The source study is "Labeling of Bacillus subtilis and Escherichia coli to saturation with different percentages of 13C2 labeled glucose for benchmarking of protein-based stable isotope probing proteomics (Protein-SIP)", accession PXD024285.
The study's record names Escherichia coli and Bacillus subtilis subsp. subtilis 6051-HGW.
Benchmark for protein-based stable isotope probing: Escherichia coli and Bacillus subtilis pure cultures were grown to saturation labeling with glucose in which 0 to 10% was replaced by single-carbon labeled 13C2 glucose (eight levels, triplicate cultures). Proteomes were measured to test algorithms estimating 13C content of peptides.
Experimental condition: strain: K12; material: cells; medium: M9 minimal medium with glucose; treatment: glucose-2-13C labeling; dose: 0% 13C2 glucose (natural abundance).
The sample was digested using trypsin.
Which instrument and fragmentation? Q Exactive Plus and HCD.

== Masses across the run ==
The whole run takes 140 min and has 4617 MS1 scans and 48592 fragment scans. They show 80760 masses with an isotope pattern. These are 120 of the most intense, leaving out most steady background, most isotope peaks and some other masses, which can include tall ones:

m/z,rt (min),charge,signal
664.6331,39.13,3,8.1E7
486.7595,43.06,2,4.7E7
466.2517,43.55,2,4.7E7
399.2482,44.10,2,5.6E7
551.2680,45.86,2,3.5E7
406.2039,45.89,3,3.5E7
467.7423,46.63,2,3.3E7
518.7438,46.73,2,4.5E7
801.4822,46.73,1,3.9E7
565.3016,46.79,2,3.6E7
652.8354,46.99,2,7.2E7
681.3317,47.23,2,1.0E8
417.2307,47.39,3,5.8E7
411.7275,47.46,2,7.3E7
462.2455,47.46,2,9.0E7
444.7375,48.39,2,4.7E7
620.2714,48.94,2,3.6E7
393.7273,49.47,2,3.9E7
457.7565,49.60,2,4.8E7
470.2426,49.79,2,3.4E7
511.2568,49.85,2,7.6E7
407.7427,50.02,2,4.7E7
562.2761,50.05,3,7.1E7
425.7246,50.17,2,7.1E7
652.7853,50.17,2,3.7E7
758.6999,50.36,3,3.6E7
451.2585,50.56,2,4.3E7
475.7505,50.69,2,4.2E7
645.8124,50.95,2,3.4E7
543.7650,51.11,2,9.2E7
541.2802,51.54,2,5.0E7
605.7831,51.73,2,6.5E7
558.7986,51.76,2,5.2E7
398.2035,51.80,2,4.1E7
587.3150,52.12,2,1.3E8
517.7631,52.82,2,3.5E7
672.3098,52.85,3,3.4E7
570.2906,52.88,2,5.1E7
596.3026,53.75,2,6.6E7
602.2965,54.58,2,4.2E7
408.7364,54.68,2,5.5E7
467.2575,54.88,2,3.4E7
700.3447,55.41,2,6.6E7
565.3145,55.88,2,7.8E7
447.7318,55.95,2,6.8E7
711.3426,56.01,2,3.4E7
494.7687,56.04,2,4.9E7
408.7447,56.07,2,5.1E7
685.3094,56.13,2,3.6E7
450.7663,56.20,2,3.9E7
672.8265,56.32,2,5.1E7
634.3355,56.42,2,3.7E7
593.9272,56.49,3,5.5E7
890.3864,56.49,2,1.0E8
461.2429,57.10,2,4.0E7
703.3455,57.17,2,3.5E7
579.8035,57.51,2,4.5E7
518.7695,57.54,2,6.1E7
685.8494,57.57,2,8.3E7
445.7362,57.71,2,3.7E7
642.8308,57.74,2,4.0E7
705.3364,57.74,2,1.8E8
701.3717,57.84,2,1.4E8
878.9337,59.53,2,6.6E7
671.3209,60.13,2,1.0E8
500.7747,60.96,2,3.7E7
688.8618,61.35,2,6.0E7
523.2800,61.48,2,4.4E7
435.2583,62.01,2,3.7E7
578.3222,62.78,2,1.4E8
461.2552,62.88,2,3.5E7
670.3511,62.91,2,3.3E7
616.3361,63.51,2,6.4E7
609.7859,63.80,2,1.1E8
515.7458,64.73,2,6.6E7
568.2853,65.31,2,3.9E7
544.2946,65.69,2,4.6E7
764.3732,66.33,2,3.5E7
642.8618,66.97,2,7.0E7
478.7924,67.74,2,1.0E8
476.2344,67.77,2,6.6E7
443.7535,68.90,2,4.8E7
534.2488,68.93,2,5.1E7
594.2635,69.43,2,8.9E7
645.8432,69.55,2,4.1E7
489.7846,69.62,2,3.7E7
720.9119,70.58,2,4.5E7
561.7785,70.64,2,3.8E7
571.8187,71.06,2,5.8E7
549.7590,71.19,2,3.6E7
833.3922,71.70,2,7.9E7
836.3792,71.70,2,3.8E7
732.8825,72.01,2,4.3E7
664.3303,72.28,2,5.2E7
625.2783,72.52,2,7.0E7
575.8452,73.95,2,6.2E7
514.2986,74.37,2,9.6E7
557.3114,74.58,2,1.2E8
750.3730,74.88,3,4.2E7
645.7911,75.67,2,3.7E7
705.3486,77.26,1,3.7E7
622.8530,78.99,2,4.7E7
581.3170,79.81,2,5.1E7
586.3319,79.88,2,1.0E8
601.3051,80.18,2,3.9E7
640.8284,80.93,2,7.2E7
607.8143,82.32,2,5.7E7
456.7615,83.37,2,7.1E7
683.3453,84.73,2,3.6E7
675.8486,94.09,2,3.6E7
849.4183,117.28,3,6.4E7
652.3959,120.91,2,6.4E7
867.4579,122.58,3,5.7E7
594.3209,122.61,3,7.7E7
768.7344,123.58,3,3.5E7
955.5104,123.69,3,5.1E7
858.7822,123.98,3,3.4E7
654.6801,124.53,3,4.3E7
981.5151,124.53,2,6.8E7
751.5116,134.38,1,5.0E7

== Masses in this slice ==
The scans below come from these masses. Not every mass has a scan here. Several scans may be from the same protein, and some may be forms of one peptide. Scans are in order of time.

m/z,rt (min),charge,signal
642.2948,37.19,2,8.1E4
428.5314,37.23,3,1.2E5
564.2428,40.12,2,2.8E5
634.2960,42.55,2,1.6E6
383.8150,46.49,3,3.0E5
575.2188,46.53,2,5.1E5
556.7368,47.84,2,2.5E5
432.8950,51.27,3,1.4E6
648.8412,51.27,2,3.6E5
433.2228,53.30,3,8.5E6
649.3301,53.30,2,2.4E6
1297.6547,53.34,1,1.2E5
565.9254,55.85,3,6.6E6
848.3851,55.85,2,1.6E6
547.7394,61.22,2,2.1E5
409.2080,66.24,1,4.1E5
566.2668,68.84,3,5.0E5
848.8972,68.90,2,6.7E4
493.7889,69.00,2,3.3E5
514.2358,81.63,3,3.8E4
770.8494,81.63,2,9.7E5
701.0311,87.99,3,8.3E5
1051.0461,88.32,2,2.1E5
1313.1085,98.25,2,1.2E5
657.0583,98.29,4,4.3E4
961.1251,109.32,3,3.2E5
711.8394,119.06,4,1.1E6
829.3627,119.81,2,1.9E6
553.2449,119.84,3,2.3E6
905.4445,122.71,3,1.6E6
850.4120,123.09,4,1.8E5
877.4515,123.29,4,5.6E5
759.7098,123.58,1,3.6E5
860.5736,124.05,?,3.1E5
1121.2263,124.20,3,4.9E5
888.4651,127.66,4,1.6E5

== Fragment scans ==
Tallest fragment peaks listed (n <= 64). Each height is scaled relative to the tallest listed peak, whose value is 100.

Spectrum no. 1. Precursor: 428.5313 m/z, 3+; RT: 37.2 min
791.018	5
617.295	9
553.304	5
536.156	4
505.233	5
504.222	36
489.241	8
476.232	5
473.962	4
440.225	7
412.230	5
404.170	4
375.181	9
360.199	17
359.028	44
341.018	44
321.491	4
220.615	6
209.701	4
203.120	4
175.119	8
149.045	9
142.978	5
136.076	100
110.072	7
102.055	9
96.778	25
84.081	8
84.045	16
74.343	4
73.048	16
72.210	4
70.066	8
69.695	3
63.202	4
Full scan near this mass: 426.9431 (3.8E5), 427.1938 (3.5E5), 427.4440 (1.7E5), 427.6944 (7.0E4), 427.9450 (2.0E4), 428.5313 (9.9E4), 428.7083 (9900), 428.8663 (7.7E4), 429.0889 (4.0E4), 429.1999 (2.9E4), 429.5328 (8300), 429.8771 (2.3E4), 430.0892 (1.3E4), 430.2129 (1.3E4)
Explained peaks:
* 84.05 = immonium E-H2O
* 102.06 = immonium E
* 136.08 = immonium Y
* 175.12 = y1
* 360.20 = y3
* 375.18 = b3
* 440.23 = b4-CH4SO
* 489.24 = y4
* 504.22 = b4
* 617.30 = y6
Candidates:
1) RAM(ox)EYGAENAR [0.99]

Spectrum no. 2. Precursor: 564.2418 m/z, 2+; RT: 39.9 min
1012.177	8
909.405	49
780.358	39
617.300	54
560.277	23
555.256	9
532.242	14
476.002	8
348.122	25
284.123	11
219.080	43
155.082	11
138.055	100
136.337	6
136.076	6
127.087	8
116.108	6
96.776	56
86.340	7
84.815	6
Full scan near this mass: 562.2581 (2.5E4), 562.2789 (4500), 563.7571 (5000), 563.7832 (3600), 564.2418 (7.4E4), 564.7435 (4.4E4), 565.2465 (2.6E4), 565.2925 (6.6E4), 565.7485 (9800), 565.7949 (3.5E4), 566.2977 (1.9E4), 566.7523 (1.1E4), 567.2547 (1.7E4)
Compared with scan 1, this peptide measures about 156.10 Da lighter. Recurring here: scan 1's y6. Shifted by that mass: that scan's b3 to 219.08 (b2 here), b4 to 348.12 (b3 here).
Explained peaks:
* 136.08 = immonium Y
* 155.08 = b2-CH4SO
* 219.08 = b2
* 284.12 = b3-CH4SO
* 348.12 = b3
* 532.24 = precursor-CH4SO(2+)
* 560.28 = y5
* 617.30 = y6
* 780.36 = y7
* 909.41 = y8
Candidates:
1) AM(ox)EYGAENAR [0.90]

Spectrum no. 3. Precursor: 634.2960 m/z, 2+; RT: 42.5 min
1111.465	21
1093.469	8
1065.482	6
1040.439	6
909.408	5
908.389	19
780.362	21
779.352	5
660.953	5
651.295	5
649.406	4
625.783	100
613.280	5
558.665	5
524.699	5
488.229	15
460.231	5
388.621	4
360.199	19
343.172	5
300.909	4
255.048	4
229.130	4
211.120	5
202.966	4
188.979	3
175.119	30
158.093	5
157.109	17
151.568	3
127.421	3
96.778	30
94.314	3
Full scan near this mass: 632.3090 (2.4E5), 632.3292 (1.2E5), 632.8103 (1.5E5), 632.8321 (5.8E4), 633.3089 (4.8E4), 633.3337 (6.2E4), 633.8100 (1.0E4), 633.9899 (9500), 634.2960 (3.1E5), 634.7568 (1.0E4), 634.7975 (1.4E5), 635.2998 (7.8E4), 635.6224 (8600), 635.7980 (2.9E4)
Relative to scan 1, the neutral mass is about 15.99 Da lighter. Recurring here: that scan's y1 and y3. Moved by the same mass: that scan's b4 to 488.23.
Explained peaks:
* 157.11 = y1-H2O
* 158.09 = y1-NH3
* 175.12 = y1
* 211.12 = b2-NH3
* 229.13 = y2-NH3
* 343.17 = y3-NH3
* 360.20 = y3
* 460.23 = a4
* 488.23 = b4
* 625.78 = precursor-NH3(2+)
* 651.30 = b5
* 779.35 = b7
* 780.36 = y7
* 908.39 = b8
* 909.41 = y8
* 1040.44 = y9
* 1065.48 = a10
* 1093.47 = b10
* 1111.47 = y10
Candidates:
1) RAMEYGAENAR [0.99]

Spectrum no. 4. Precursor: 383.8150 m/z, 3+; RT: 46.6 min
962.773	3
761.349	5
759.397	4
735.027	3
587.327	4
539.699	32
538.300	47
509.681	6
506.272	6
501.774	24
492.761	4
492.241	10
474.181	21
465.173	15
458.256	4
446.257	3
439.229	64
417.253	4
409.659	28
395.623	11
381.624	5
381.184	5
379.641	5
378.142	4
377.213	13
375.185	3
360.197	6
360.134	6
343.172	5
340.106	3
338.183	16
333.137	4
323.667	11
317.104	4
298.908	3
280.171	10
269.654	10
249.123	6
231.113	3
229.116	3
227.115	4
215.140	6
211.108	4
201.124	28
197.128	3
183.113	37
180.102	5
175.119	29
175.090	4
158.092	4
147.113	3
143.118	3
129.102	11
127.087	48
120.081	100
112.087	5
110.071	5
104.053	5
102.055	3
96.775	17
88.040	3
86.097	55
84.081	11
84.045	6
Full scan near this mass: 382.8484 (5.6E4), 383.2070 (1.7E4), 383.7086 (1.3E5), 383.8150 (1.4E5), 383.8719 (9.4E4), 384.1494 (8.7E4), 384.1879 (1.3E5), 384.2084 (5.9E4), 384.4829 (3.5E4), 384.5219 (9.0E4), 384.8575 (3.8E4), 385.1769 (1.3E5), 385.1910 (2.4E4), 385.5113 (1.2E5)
Explained peaks:
* 84.05 = immonium E-H2O
* 102.06 = immonium E
* 104.05 = immonium M
* 112.09 = immonium R-NH3
* 158.09 = y1-NH3
* 175.09 = a2
* 175.12 = y1
* 343.17 = y3-NH3
* 360.13 = y9(3+)
* 360.20 = y3
* 378.14 = precursor-NH3(3+)
* 409.66 = y7(2+)
* 465.17 = y8-H2O(2+)
* 474.18 = y8(2+)
* 539.70 = y9(2+)
Candidates:
1) AMEYGAENAR and a calcium ion in place of two protons (+37.947 Da), position not fixed by the fragments [0.90]

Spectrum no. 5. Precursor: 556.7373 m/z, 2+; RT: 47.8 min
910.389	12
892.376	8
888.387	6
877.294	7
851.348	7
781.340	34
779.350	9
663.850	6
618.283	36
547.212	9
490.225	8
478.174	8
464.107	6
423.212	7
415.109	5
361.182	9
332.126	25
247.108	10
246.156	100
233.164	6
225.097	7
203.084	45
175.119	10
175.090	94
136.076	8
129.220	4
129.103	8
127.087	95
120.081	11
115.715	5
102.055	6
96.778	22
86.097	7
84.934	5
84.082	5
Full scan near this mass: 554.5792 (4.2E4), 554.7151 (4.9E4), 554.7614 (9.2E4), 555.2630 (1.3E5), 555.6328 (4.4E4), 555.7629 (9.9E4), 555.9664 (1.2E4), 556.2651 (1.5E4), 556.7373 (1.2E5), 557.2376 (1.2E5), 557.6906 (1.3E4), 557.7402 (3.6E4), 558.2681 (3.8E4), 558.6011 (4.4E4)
Explained peaks:
* 102.06 = immonium E
* 136.08 = immonium Y
* 175.09 = a2
* 175.12 = y1
* 203.08 = b2
* 246.16 = y2
* 332.13 = b3
* 361.18 = y3
* 490.23 = y4
* 618.28 = y6
* 781.34 = y7
* 892.38 = y8-H2O
* 910.39 = y8
Candidates:
1) AMEYGAEN(deam)AR [0.99]

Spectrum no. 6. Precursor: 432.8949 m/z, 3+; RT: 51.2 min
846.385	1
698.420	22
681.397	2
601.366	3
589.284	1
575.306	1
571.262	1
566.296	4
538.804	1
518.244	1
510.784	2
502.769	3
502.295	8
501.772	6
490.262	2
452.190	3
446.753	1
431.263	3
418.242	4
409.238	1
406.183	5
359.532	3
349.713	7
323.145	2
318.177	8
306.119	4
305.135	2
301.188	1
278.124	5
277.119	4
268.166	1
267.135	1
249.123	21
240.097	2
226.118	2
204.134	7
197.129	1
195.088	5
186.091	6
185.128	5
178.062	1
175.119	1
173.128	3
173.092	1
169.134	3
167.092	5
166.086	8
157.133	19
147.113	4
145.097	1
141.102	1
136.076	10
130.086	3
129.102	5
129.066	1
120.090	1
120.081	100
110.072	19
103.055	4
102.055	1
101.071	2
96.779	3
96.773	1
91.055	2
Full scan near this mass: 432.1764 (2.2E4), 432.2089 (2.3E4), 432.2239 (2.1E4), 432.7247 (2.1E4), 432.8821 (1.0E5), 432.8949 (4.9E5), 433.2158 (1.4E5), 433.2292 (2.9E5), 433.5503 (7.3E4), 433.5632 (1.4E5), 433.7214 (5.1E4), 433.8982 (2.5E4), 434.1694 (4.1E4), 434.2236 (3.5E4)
Explained peaks:
* 101.07 = immonium Q
* 102.06 = immonium E
* 110.07 = immonium H
* 120.08 = immonium F
* 129.10 = y1-H2O
* 130.09 = y1-NH3
* 147.11 = y1
* 157.13 = AL-CO internal
* 167.09 = GH-CO internal
* 169.13 = PV-CO internal
* 185.13 = AL internal
* 195.09 = GH internal
* 197.13 = PV internal
* 204.13 = y2
* 249.12 = a2
* 268.17 = PVA internal
* 277.12 = b2
* 301.19 = y6(2+)
* 318.18 = y3
* 323.15 = QGH internal
* 349.71 = y7(2+)
* 418.24 = y8(2+)
* 431.26 = y4
* 446.75 = y9(2+)
* 452.19 = EQGH internal
* 502.30 = y5
* 510.78 = y10(2+)
* 566.30 = y11-H2O(2+)
* 575.31 = y11(2+)
* 601.37 = y6
* 681.40 = y7-NH3
* 698.42 = y7
Candidates:
1) FEQGHPVALNGK [0.99]

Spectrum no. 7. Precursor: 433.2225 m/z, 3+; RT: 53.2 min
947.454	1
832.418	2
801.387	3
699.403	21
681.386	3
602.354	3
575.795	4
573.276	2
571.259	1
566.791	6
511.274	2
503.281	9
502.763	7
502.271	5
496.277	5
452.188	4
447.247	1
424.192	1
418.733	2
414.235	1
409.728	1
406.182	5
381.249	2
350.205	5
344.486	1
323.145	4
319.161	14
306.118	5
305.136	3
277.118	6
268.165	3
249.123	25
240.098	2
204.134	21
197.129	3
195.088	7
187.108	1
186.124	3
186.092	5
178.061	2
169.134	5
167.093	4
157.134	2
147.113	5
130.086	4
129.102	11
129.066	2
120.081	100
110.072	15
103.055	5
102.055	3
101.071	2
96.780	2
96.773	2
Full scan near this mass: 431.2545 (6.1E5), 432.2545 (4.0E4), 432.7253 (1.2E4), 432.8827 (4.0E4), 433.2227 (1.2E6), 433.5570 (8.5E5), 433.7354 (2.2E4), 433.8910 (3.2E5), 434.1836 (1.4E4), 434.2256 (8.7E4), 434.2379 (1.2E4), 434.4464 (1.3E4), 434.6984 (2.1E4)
Against scan 6, this peptide measures about 0.98 Da heavier. The peaks in common include that scan's b2, y1 and y2. Moved by the same mass, divided by the ion's charge: scan 6's y3 to 319.16, y5 to 503.28, y6 to 602.35, y7 to 699.40, y7(2+) to 350.21.
Explained peaks:
* 101.07 = immonium Q
* 102.06 = immonium E
* 110.07 = immonium H
* 120.08 = immonium F
* 129.10 = y1-H2O
* 130.09 = y1-NH3
* 147.11 = y1
* 167.09 = GH-CO internal
* 169.13 = PV-CO internal
* 186.12 = y2-H2O
* 187.11 = y2-NH3
* 195.09 = GH internal
* 197.13 = PV internal
* 204.13 = y2
* 249.12 = a2
* 268.17 = PVA internal
* 277.12 = b2
* 319.16 = y3
* 323.15 = QGH internal
* 350.21 = y7(2+)
* 381.25 = PVAL internal
* 414.24 = y4-H2O
* 418.73 = y8(2+)
* 447.25 = y9(2+)
* 452.19 = EQGH internal
* 496.28 = PVALN(deam) internal
* 502.76 = y10-NH3(2+)
* 503.28 = y5
* 511.27 = y10(2+)
* 566.79 = y11-H2O(2+)
* 575.80 = y11(2+)
* 602.35 = y6
* 699.40 = y7
Candidates:
1) FEQGHPVALN(deam)GK [0.99]

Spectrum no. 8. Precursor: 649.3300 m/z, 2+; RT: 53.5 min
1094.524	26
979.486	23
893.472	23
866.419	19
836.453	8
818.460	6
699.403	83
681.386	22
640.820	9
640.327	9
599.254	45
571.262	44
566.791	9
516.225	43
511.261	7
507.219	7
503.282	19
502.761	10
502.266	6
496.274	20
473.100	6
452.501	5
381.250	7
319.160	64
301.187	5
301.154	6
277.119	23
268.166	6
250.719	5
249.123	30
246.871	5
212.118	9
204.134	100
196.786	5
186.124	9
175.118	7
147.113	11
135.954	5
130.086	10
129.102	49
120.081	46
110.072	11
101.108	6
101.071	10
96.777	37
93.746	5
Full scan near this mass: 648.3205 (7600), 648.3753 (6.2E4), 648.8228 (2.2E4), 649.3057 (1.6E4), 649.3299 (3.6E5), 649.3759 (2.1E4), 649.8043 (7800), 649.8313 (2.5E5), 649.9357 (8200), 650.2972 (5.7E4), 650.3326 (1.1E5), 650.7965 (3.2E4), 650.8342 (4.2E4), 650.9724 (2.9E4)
Same neutral mass as scan 7, at another charge and at about the same time. Recurring here: scan 7's b2, y1, y2, y3, y5 and y7.
Explained peaks:
* 101.07 = immonium Q
* 101.11 = immonium K
* 110.07 = immonium H
* 120.08 = immonium F
* 129.10 = y1-H2O
* 130.09 = y1-NH3
* 147.11 = y1
* 186.12 = y2-H2O
* 204.13 = y2
* 249.12 = a2
* 268.17 = PVA internal
* 277.12 = b2
* 319.16 = y3
* 381.25 = PVAL internal
* 496.27 = PVALN(deam) internal
* 502.76 = y10-NH3(2+)
* 503.28 = y5
* 566.79 = y11-H2O(2+)
* 571.26 = a5
* 599.25 = b5
* 640.33 = precursor-H2O(2+)
* 640.82 = precursor-NH3(2+)
* 699.40 = y7
* 836.45 = y8
* 866.42 = b8
* 893.47 = y9
* 979.49 = b9
* 1094.52 = b10
Candidates:
1) FEQGHPVALN(deam)GK [0.99]

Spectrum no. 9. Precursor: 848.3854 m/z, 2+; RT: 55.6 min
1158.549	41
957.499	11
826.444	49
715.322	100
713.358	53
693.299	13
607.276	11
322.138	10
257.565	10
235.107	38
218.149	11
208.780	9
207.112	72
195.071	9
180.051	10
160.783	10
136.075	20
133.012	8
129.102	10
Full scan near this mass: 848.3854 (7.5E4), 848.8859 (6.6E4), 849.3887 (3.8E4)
Explained peaks:
* 129.10 = y1-H2O
* 136.08 = immonium Y
* 207.11 = a2
* 218.15 = y2
* 235.11 = b2
* 322.14 = b3
* 713.36 = y7
* 826.44 = y8
* 957.50 = y9
* 1158.55 = y11
Candidates:
1) AYSTDSNMLGATHEAK [0.90]

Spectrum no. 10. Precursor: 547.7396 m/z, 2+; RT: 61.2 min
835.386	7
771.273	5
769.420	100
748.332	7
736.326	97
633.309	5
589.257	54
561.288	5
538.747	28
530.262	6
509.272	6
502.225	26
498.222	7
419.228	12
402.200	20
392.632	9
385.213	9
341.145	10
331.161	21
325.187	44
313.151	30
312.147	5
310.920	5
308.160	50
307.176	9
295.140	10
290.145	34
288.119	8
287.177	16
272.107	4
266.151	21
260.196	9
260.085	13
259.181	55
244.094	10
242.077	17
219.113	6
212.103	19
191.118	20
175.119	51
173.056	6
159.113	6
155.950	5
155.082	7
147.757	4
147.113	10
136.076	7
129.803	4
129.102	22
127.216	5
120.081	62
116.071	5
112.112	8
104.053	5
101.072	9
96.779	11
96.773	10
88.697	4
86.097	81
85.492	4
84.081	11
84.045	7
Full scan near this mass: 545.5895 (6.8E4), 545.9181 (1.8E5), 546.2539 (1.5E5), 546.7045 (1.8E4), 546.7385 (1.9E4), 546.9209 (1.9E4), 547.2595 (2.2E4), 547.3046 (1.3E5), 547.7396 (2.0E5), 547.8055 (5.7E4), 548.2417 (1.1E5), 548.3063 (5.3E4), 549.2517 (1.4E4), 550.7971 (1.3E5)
Explained peaks:
* 120.08 = immonium F
* 173.06 = b2
* 175.12 = y1
* 242.08 = b3-H2O
* 260.09 = b3
* 290.15 = y2
* 341.15 = b4-H2O
* 502.23 = y4
* 589.26 = y5
* 736.33 = y6
* 835.39 = y7
Candidates:
1) GDSVFSPDDR [0.99]

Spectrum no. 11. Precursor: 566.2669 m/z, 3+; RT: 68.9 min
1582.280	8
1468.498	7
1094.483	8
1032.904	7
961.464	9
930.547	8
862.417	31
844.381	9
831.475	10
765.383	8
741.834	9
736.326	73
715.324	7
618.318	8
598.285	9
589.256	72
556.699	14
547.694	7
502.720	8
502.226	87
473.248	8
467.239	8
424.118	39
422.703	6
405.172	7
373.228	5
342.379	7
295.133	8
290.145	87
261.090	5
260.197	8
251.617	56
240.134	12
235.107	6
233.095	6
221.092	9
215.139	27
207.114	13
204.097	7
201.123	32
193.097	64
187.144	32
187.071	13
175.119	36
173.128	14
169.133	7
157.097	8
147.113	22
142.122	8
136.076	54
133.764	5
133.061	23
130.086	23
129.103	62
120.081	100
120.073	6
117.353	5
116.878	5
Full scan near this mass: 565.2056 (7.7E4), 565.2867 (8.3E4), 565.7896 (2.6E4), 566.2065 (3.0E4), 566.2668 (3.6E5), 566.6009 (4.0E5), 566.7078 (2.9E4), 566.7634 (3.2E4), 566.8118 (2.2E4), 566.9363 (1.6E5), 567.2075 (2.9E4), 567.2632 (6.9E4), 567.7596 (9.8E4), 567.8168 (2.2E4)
Relative to scan 10, the neutral mass is about 602.31 Da heavier. The peaks in common include scan 10's y1, y2, y4, y5 and y6.
Explained peaks:
* 120.08 = immonium F
* 175.12 = y1
* 187.14 = a2
* 207.11 = FS-CO internal
* 215.14 = b2
* 233.10 = TM internal
* 235.11 = FS internal
* 251.62 = y4(2+)
* 261.09 = ME internal
* 290.15 = y2
* 295.13 = y5(2+)
* 405.17 = y3
* 422.70 = b8-H2O(2+)
* 502.23 = y4
* 589.26 = y5
* 598.29 = b11(2+)
* 736.33 = y6
* 741.83 = y13(2+)
* 844.38 = b8-H2O
* 961.46 = b9
* 1094.48 = y10
Candidates:
1) LTMEKGDSVFSPDDR [0.99]

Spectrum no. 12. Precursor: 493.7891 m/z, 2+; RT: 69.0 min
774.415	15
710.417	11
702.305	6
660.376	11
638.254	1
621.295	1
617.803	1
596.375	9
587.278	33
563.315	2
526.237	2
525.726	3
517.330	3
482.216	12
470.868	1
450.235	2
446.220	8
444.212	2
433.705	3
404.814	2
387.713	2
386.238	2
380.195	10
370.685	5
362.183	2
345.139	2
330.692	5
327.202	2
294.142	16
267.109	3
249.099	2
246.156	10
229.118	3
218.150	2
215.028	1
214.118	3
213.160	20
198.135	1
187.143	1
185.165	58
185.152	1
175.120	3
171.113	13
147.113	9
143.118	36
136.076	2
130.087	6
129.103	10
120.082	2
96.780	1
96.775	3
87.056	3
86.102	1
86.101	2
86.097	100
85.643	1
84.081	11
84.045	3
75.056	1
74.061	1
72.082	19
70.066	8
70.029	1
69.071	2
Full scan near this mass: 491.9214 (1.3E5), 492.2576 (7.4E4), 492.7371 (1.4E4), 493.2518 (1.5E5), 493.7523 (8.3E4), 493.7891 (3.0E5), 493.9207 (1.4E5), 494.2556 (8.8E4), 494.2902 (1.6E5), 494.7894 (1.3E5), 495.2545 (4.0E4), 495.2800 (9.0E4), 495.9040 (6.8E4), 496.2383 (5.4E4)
Explained peaks:
* 70.07 = immonium P
* 72.08 = immonium V
* 84.08 = immonium K-NH3
* 86.10 = immonium L/I
* 87.06 = immonium N
* 129.10 = y1-H2O
* 130.09 = y1-NH3
* 147.11 = y1
* 185.17 = a2
* 213.16 = b2
* 214.12 = VN internal
* 327.20 = b3
* 330.69 = y6(2+)
* 386.24 = y4-CH4SO
* 387.71 = y7(2+)
* 450.24 = y4
* 596.38 = y6-CH4SO
* 660.38 = y6
* 710.42 = y7-CH4SO
* 774.42 = y7
Candidates:
1) IVNPIM(ox)GVK [0.99]

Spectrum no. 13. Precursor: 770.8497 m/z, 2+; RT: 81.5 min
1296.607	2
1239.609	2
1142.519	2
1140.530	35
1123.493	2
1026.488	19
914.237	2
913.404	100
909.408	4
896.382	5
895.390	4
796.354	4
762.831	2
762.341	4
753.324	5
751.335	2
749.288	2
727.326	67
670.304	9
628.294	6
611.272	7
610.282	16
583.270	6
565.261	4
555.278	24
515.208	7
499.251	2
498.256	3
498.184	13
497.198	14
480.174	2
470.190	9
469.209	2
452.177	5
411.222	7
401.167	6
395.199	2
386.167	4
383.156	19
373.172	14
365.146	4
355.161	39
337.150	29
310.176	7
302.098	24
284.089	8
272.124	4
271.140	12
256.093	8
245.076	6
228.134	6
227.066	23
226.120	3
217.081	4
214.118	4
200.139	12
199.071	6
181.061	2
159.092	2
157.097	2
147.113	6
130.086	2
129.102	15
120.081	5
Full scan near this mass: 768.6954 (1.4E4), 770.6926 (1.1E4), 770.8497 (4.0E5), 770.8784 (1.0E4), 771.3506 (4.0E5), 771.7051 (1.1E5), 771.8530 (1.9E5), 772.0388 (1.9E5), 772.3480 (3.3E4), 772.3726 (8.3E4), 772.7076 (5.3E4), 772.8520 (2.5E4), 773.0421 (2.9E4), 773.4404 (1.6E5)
Explained peaks:
* 129.10 = y1-H2O
* 130.09 = y1-NH3
* 147.11 = y1
* 157.10 = GV internal
* 159.09 = immonium W
* 200.14 = NI-CO internal
* 214.12 = VN internal
* 217.08 = a2
* 227.07 = b2-H2O
* 228.13 = NI internal
* 245.08 = b2
* 271.14 = GVN internal
* 272.12 = DGV internal
* 284.09 = b3-H2O
* 302.10 = b3
* 310.18 = y2
* 355.16 = y7-H2O(2+)
* 373.17 = a4
* 383.16 = b4-H2O
* 386.17 = DGVN internal
* 401.17 = b4
* 411.22 = y3
* 497.20 = b5-H2O
* 498.18 = b5-NH3
* 498.26 = y4
* 515.21 = b5
* 555.28 = y5
* 610.28 = b6-H2O
* 611.27 = b6-NH3
* 628.29 = b6
* 670.30 = y6
* 727.33 = y7
* 762.34 = precursor-NH3(2+)
* 796.35 = b7-H2O
* 895.39 = y8-H2O
* 896.38 = y8-NH3
* 913.40 = y8
* 1026.49 = y9
* 1140.53 = y10
* 1239.61 = y11
Candidates:
1) EDGVNIWGDGSTYK [0.99]

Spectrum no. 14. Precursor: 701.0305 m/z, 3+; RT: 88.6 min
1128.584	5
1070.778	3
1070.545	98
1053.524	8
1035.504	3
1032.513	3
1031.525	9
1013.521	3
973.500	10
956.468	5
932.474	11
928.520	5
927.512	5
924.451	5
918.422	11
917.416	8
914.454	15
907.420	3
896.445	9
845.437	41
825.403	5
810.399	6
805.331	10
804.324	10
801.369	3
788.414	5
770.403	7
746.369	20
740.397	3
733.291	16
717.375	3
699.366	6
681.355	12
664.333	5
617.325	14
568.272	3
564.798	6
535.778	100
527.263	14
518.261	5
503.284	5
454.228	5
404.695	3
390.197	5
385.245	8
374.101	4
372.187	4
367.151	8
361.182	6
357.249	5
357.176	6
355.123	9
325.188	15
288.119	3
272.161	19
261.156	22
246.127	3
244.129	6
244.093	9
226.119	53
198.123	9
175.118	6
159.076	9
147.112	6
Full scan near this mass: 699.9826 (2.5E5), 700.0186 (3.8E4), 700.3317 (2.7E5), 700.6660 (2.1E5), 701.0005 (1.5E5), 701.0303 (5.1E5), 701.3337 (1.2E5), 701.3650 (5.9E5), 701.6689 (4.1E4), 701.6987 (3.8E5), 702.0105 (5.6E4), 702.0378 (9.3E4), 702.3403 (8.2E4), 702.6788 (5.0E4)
Explained peaks:
* 147.11 = y1
* 159.08 = b2
* 198.12 = PQ-CO internal
* 226.12 = PQ internal
* 244.09 = EN internal
* 244.13 = y2-NH3
* 261.16 = y2
* 272.16 = b3
* 325.19 = VPQ internal
* 357.18 = QVE internal
* 357.25 = a4
* 372.19 = y3-H2O
* 385.25 = b4
* 390.20 = y3
* 454.23 = PQVE internal
* 503.28 = y4
* 527.26 = y9-NH3(2+)
* 535.78 = y9(2+)
* 568.27 = PQVEN internal
* 617.33 = y5
* 681.36 = PQVENL internal
* 699.37 = b8-H2O
* 717.38 = b8
* 746.37 = y6
* 770.40 = b9-H2O
* 788.41 = b9
* 845.44 = y7
* 914.45 = b11-H2O
* 932.47 = b11
* 956.47 = y8-NH3
* 973.50 = y8
* 1013.52 = b12-H2O
* 1031.53 = b12
* 1053.52 = y9-NH3
* 1070.55 = y9
* 1128.58 = b13
Candidates:
1) TGLLSSSAASGVPQVENLENK [0.99]

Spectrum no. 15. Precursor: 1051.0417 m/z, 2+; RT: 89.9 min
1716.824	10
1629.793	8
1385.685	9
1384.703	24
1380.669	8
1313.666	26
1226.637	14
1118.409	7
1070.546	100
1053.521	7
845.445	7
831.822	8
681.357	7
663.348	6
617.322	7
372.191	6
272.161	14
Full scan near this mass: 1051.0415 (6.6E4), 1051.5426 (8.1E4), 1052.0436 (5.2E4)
The same neutral mass as scan 14, at another charge. The peaks in common include scan 14's b3, y5, y7 and y9.
Explained peaks:
* 272.16 = b3
* 372.19 = y3-H2O
* 617.32 = y5
* 681.36 = PQVENL internal
* 845.45 = y7
* 1053.52 = y9-NH3
* 1070.55 = y9
* 1226.64 = y11
* 1313.67 = y12
* 1384.70 = y13
* 1629.79 = y16
* 1716.82 = y17
Candidates:
1) TGLLSSSAASGVPQVENLENK [0.90]

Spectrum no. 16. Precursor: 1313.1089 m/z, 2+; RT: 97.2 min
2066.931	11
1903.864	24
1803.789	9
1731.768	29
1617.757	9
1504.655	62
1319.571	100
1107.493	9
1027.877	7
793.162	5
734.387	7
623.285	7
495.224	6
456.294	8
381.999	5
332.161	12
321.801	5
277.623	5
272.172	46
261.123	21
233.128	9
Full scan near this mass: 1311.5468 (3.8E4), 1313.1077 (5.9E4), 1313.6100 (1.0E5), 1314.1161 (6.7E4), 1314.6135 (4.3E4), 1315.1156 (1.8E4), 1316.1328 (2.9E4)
Explained peaks:
* 233.13 = PY-CO internal
* 261.12 = PY internal
* 272.17 = y2
* 332.16 = PYA internal
* 456.29 = y4
* 495.22 = PYAY internal
* 734.39 = y6
* 1107.49 = y9
* 1319.57 = y11
* 1504.66 = y13
* 1617.76 = y14
* 1731.77 = y15
* 1903.86 = y17
* 2066.93 = y18
Candidates:
1) GAVPYAYTANLGQPDEEDYDAIPR [0.90]

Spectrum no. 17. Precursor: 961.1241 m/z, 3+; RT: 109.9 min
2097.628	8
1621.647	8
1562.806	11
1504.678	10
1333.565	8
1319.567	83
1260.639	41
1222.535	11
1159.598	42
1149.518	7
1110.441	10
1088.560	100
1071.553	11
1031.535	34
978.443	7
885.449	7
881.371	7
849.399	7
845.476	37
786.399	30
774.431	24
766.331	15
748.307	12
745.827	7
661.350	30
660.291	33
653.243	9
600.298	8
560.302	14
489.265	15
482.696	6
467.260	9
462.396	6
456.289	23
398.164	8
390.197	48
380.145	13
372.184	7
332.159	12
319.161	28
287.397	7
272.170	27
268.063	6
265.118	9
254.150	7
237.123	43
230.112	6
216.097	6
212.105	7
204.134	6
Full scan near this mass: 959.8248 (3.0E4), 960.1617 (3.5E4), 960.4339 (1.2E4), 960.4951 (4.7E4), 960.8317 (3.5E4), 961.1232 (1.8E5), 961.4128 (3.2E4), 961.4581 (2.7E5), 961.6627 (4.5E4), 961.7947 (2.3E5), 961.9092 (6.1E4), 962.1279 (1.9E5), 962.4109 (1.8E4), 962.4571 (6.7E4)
Compared with scan 16, the neutral mass is about 256.15 Da heavier. The peaks in common include scan 16's y2, y4, y11 and y13.
Explained peaks:
* 272.17 = y2
* 332.16 = PYA internal
* 398.16 = GQPD internal
* 456.29 = y4
* 467.26 = b5-NH3
* 660.29 = y11(2+)
* 849.40 = y7
* 978.44 = y8
* 1222.54 = y10
* 1319.57 = y11
* 1504.68 = y13
* 1562.81 = b15
Candidates:
1) QKGAVPYAYTANLGQPDEEDYDAIPR [0.90]

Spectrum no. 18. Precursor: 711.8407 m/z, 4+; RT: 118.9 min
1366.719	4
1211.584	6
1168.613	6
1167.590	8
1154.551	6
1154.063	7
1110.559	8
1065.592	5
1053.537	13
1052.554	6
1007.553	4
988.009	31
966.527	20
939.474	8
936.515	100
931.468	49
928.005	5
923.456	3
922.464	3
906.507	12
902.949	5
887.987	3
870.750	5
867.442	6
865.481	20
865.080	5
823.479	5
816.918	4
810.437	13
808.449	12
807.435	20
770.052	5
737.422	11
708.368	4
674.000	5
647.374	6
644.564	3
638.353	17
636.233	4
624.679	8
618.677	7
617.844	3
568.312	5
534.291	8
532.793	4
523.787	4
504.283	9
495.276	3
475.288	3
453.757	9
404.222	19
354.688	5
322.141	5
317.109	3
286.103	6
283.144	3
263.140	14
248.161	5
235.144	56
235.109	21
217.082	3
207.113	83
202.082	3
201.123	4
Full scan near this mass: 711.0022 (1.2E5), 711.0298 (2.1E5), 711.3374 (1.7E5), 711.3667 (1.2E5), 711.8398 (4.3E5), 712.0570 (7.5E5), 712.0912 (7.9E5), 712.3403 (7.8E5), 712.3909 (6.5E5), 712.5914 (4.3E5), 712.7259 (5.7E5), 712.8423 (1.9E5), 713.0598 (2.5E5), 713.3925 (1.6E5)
Against scan 9, this peptide measures about 1148.58 Da heavier. Recurring here: scan 9's b2 and b3. Shifted by that mass: that scan's y2 to 1366.72 (y12 here).
Explained peaks:
* 207.11 = a2
* 235.11 = b2
* 317.11 = DSN internal
* 322.14 = b3
* 534.29 = y5
* 647.37 = y6
* 810.44 = y7
* 816.92 = y14(2+)
* 867.44 = y15(2+)
* 870.75 = y24(3+)
* 902.95 = y16(2+)
* 922.46 = y8-NH3
* 931.47 = y17(2+)
* 939.47 = y8
* 988.01 = y18(2+)
* 1052.55 = y9
* 1053.54 = y19(2+)
* 1110.56 = y20(2+)
* 1154.06 = y21(2+)
* 1167.59 = y10
* 1211.58 = y22(2+)
* 1366.72 = y12
Candidates:
1) AYSTDSNMLGATHEAKDLEYLNSSVK [0.99]
Likely co-fragmented peptide: YVPEDRPIVVTGAVYNLTK (3+), giving y2 248.16, b2 263.14, y4 475.29, y5 638.35, y6 737.42, y8 865.48, y9 966.53, y10 1065.59

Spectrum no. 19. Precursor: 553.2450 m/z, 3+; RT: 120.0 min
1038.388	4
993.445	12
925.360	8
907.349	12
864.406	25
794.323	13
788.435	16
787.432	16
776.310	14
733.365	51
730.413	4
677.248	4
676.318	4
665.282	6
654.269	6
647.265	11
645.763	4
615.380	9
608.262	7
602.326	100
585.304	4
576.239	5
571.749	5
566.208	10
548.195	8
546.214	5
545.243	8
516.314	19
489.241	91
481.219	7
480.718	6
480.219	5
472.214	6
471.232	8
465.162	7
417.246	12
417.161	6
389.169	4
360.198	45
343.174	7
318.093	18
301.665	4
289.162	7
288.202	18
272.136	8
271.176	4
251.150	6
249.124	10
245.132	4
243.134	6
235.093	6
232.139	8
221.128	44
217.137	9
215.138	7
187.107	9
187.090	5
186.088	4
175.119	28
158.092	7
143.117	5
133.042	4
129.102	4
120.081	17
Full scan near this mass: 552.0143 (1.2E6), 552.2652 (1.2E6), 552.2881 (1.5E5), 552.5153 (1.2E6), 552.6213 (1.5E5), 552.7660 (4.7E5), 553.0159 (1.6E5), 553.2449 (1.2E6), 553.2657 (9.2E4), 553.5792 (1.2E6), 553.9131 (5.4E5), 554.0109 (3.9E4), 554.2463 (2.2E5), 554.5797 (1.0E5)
Explained peaks:
* 120.08 = immonium F
* 158.09 = y1-NH3
* 175.12 = y1
* 186.09 = AN internal
* 215.14 = LE-CO internal
* 217.14 = ML-CO internal
* 221.13 = a2
* 243.13 = LE internal
* 245.13 = ML internal
* 249.12 = b2
* 272.14 = y2-NH3
* 289.16 = y2
* 301.67 = y5(2+)
* 318.09 = SDD internal
* 343.17 = y3-NH3
* 360.20 = y3
* 417.16 = SDDV internal
* 465.16 = FSDD internal
* 471.23 = y4-H2O
* 472.21 = y4-NH3
* 489.24 = y4
* 548.20 = b5-H2O
* 566.21 = b5
* 585.30 = y5-NH3
* 602.33 = y5
* 647.27 = b6-H2O
* 665.28 = b6
* 733.37 = y6
* 776.31 = b7-H2O
* 794.32 = b7
* 864.41 = y7
* 907.35 = b8-H2O
* 925.36 = b8
* 993.45 = y8
* 1038.39 = b9-H2O
Candidates:
1) TFSDDVEMMLEANR [0.99]
Likely co-fragmented peptide: LHVHDENNEC(cam)GIGDVVEIR (4+), giving b2 251.15, y2 288.20, y3 417.25, y4 516.31, y5 615.38, y6 730.41, y7 787.43

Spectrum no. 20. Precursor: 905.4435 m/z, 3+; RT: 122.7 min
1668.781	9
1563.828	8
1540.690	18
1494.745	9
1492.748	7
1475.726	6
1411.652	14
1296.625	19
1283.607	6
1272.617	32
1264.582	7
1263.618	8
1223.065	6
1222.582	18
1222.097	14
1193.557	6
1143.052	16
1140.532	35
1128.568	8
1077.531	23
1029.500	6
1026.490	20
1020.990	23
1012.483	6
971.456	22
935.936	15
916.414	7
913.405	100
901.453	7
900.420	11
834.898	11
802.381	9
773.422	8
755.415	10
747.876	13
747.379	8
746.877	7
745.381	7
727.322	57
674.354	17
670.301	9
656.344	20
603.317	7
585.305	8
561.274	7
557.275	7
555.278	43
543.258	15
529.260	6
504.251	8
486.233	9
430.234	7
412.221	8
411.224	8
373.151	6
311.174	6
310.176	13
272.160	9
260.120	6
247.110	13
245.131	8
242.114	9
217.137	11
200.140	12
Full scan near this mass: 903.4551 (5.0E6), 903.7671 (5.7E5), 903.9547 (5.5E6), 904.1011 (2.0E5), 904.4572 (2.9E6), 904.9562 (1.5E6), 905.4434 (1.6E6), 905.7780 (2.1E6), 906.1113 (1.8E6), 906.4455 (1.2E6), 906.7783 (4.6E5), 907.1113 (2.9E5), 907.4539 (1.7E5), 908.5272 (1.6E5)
Relative to scan 13, this peptide measures about 1173.62 Da heavier. Shared peaks include that scan's y2, y3, y5, y6, y7, y8, y9 and y10. Shifted by that mass: that scan's b3 to 1475.73 (b15 here).
Explained peaks:
* 217.14 = ML-CO internal
* 245.13 = ML internal
* 272.16 = b3
* 310.18 = y2
* 311.17 = b4-H2O
* 411.22 = y3
* 412.22 = b5-H2O
* 430.23 = b5
* 543.26 = b6-H2O
* 555.28 = y5
* 561.27 = b6
* 656.34 = b7-H2O
* 670.30 = y6
* 674.35 = b7
* 727.32 = y7
* 755.42 = b8-H2O
* 773.42 = b8
* 834.90 = y15(2+)
* 900.42 = y16(2+)
* 913.41 = y8
* 935.94 = y17(2+)
* 971.46 = y18(2+)
* 1012.48 = y19-NH3(2+)
* 1020.99 = y19(2+)
* 1026.49 = y9
* 1077.53 = y20(2+)
* 1140.53 = y10
* 1143.05 = y21(2+)
* 1222.10 = y23(2+)
* 1222.58 = y11-NH3
* 1272.62 = y24(2+)
* 1296.63 = y12
* 1411.65 = y13
* 1475.73 = b15
* 1540.69 = y14
* 1668.78 = y15
Candidates:
1) AVTGTMLVAAMKEDGVNIWGDGSTYK [0.99]

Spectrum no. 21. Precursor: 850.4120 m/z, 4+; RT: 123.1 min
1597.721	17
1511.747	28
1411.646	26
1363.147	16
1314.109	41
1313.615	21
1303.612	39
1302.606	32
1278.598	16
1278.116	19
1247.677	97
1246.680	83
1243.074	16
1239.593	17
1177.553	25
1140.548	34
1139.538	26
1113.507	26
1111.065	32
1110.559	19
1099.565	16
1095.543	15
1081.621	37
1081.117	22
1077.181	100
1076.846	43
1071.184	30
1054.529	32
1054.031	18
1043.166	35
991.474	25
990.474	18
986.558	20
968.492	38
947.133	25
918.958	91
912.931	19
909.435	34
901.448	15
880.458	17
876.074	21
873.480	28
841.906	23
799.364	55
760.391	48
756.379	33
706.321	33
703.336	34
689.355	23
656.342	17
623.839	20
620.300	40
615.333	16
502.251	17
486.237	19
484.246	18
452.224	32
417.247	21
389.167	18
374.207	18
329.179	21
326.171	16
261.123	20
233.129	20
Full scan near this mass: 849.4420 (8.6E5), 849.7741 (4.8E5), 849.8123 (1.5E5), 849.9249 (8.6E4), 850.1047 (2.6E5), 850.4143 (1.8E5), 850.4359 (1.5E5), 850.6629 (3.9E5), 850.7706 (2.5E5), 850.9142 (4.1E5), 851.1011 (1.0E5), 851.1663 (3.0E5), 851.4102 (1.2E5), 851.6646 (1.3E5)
Relative to scan 20, this peptide measures about 684.31 Da heavier. Shifted by that mass, divided by the ion's charge: that scan's y3 to 1095.54 (y9 here), y5 to 1239.59 (y11 here), y7 to 1411.65 (y13 here), y8 to 1597.72 (y14 here), y18(2+) to 1313.62 (y24(2+) here).
Explained peaks:
* 329.18 = b4
* 417.25 = y3
* 620.30 = y11(2+)
* 656.34 = b7-H2O
* 703.34 = y6
* 706.32 = y13(2+)
* 799.36 = y14(2+)
* 876.07 = y24(3+)
* 912.93 = y16(2+)
* 990.47 = y27(3+)
* 1043.17 = y29(3+)
* 1076.85 = y30(3+)
* 1077.18 = y30(3+) isotope
* 1095.54 = y9
* 1239.59 = y11
* 1313.62 = y24(2+)
* 1314.11 = y24(2+) isotope
* 1363.15 = y25(2+)
* 1411.65 = y13
* 1597.72 = y14
Candidates:
1) AVTGTMLVAAMKEDGVNIWGDGSTYKGNDIER [0.90]
Likely co-fragmented peptide: SSVDILVPDLPESVADATVATWHK (3+), giving b4 389.17, b5 502.25, b6 615.33, y14 1511.75

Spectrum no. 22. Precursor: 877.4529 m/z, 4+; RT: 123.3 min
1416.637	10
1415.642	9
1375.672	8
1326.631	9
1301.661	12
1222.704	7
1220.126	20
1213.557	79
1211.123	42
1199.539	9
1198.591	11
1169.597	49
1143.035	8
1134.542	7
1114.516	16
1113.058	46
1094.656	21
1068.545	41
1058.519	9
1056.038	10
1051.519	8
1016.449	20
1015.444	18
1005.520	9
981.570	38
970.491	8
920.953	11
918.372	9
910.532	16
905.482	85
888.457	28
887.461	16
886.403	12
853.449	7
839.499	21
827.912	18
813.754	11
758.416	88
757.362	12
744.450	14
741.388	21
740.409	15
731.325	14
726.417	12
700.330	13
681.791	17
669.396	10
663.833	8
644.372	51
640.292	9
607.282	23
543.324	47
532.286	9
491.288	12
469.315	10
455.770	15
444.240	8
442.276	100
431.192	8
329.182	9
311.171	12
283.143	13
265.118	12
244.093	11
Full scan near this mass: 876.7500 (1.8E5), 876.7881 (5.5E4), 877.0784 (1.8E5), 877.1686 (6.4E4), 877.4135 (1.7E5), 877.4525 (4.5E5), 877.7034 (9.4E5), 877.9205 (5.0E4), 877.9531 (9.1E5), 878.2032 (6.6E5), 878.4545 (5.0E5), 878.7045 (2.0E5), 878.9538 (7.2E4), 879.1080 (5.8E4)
Explained peaks:
* 265.12 = TY internal
* 329.18 = TGGL internal
* 442.28 = y4
* 444.24 = y8-H2O(2+)
* 455.77 = b9(2+)
* 469.32 = b4
* 491.29 = b10(2+)
* 543.32 = y5
* 644.37 = y6
* 669.40 = b6
* 726.42 = b7
* 740.41 = y7-H2O
* 741.39 = y7-NH3
* 758.42 = y7
* 813.75 = b24(3+)
* 839.50 = b8
* 887.46 = y8-H2O
* 888.46 = y8-NH3
* 905.48 = y8
* 910.53 = b9
* 981.57 = b10
* 1005.52 = b19(2+)
* 1051.52 = y9-NH3
* 1056.04 = b20(2+)
* 1068.55 = y9
* 1094.66 = b11
* 1113.06 = b22(2+)
* 1134.54 = y21-NH3(2+)
* 1143.04 = y21(2+)
* 1169.60 = y10
* 1211.12 = b24-H2O(2+)
* 1220.13 = b24(2+)
* 1222.70 = b12
* 1301.66 = b25(2+)
Candidates:
1) KQLVAEGIAAIQC(cam)GAFHNTTGGLTYFNTTPLGR [0.99]

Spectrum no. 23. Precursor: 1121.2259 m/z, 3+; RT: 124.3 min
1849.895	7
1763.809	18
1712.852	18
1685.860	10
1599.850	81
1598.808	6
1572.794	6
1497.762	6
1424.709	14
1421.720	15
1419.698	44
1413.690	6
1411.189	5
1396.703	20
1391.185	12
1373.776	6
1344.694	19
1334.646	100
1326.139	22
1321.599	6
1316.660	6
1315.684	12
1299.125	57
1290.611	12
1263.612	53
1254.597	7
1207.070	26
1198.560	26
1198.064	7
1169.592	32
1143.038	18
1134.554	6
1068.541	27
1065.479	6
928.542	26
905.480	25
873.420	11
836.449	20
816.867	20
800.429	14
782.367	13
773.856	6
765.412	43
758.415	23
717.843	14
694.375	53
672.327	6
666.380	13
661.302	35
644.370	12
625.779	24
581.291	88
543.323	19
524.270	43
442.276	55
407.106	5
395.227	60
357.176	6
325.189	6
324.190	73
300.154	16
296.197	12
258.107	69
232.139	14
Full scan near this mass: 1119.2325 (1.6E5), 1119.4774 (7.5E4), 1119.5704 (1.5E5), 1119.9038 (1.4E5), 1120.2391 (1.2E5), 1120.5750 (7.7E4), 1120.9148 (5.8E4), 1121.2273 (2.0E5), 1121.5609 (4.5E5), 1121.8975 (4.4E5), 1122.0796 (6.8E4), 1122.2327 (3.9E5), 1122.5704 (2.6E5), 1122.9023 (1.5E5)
Compared with scan 22, this peptide measures about 145.13 Da lighter. Recurring here: scan 22's y4, y5, y6, y7, y8, y9, y10 and y21(2+). Moved by the same mass: that scan's b4 to 324.19 (b3 here), b6 to 524.27 (b5 here), b7 to 581.29 (b6 here), b8 to 694.38 (b7 here), b9 to 765.41 (b8 here).
Explained peaks:
* 232.14 = y2
* 258.11 = AEG internal
* 296.20 = a3
* 300.15 = VAE internal
* 324.19 = b3
* 357.18 = VAEG internal
* 395.23 = b4
* 442.28 = y4
* 524.27 = b5
* 543.32 = y5
* 581.29 = b6
* 644.37 = y6
* 666.38 = a7
* 694.38 = b7
* 758.42 = y7
* 765.41 = b8
* 836.45 = b9
* 873.42 = b17-H2O(2+)
* 905.48 = y8
* 1068.54 = y9
* 1143.04 = y21(2+)
* 1169.59 = y10
* 1198.06 = y22-H2O(2+)
* 1198.56 = y22-NH3(2+)
* 1207.07 = y22(2+)
* 1254.60 = y23-H2O(2+)
* 1263.61 = y23(2+)
* 1290.61 = y24-NH3(2+)
* 1299.13 = y24(2+)
* 1326.14 = y25-NH3(2+)
* 1334.65 = y25(2+)
* 1391.19 = y26(2+)
* 1411.19 = y27-NH3(2+)
* 1419.70 = y27(2+)
* 1497.76 = y14
* 1598.81 = y15
* 1712.85 = y16
* 1849.90 = y17
Candidates:
1) (pyro)-QLVAEGIAAIQC(cam)GAFHNTTGGLTYFNTTPLGR [0.99]

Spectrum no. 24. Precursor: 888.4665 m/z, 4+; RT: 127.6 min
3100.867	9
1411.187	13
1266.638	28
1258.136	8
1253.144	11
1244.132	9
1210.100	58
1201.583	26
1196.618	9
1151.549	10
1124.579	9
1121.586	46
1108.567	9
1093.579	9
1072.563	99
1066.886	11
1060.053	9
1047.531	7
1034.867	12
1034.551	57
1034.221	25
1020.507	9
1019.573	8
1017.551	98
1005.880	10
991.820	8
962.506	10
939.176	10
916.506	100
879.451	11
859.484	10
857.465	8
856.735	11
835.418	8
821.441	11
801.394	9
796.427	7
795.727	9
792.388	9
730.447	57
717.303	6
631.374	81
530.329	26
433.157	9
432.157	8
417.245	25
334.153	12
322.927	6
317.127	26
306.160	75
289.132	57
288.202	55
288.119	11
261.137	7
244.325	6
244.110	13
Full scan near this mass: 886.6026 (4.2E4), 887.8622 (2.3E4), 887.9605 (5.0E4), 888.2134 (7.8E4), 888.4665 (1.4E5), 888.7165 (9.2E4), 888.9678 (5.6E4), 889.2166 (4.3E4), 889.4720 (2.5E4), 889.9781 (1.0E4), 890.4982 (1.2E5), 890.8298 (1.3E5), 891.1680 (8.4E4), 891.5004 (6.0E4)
Explained peaks:
* 288.12 = TGE internal
* 288.20 = y2
* 306.16 = a2
* 334.15 = b2
* 417.25 = y3
* 530.33 = y4
* 631.37 = y5
* 717.30 = b6-H2O
* 730.45 = y6
* 857.47 = y22(3+)
* 859.48 = y7
* 916.51 = y8
* 1017.55 = y9
* 1034.22 = y27(3+)
* 1034.55 = y27(3+) isotope
* 1072.56 = y28(3+)
* 1121.59 = y29(3+)
* 1201.58 = b20-NH3(2+)
* 1210.10 = b20(2+)
* 1258.14 = b21-NH3(2+)
* 1266.64 = b21(2+)
Candidates:
1) WFDSQALMLRDSLQRWVASQITGEVTLELR at M+2 [0.90]

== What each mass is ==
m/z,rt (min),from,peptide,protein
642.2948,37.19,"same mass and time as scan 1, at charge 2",RAM(ox)EYGAENAR,argG
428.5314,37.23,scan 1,RAM(ox)EYGAENAR,argG
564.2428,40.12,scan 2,AM(ox)EYGAENAR,argG
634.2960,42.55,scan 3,RAMEYGAENAR,argG
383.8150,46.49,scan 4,"AMEYGAENAR and a calcium ion in place of two protons (+37.947 Da), position not fixed by the fragments",argG
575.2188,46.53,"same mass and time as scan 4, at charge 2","AMEYGAENAR plus a calcium ion in place of two protons (+37.947 Da), site not determined",argG
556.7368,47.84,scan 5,AMEYGAEN(deam)AR,argG
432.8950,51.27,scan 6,FEQGHPVALNGK,argG
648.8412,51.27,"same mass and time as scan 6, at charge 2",FEQGHPVALNGK,argG
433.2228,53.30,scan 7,FEQGHPVALN(deam)GK,argG
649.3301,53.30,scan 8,FEQGHPVALN(deam)GK,argG
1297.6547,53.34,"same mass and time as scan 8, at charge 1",FEQGHPVALN(deam)GK,argG
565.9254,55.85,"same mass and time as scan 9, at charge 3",AYSTDSNMLGATHEAK,argG
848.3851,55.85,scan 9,AYSTDSNMLGATHEAK,argG
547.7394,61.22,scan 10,GDSVFSPDDR,argG
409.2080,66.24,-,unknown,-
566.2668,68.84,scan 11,LTMEKGDSVFSPDDR,argG
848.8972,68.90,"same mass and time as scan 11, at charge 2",LTMEKGDSVFSPDDR,argG
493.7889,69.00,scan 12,IVNPIM(ox)GVK,argG
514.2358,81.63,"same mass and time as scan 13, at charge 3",EDGVNIWGDGSTYK,argG
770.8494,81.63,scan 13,EDGVNIWGDGSTYK,argG
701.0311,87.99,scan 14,TGLLSSSAASGVPQVENLENK,argG
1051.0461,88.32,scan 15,TGLLSSSAASGVPQVENLENK,argG
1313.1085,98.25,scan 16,GAVPYAYTANLGQPDEEDYDAIPR,argG
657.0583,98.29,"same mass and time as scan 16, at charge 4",GAVPYAYTANLGQPDEEDYDAIPR,argG
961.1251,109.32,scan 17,QKGAVPYAYTANLGQPDEEDYDAIPR,argG
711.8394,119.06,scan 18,AYSTDSNMLGATHEAKDLEYLNSSVK,argG
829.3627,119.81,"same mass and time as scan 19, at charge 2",TFSDDVEMMLEANR,argG
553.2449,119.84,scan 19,TFSDDVEMMLEANR,argG
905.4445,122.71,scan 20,AVTGTMLVAAMKEDGVNIWGDGSTYK,argG
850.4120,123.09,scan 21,AVTGTMLVAAMKEDGVNIWGDGSTYKGNDIER,argG
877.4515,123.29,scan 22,KQLVAEGIAAIQC(cam)GAFHNTTGGLTYFNTTPLGR,argG
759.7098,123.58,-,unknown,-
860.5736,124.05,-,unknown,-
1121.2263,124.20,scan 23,(pyro)-QLVAEGIAAIQC(cam)GAFHNTTGGLTYFNTTPLGR,argG
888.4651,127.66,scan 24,WFDSQALMLRDSLQRWVASQITGEVTLELR at M+2,argG

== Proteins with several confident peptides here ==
- Scans 1, 2, 3, 4, 5, 6, 7, 8, 9, 10, 11, 12, 13, 14, 15, 16, 17, 18, 19, 20, 21, 22, 23 and 24: 18 peptides of Argininosuccinate synthase (argG, P0A6E4). These scans cover residues 33-69, 75-139, 190-224, 241-266, 336-365, 387-401 and 425-445 of its 447 residues.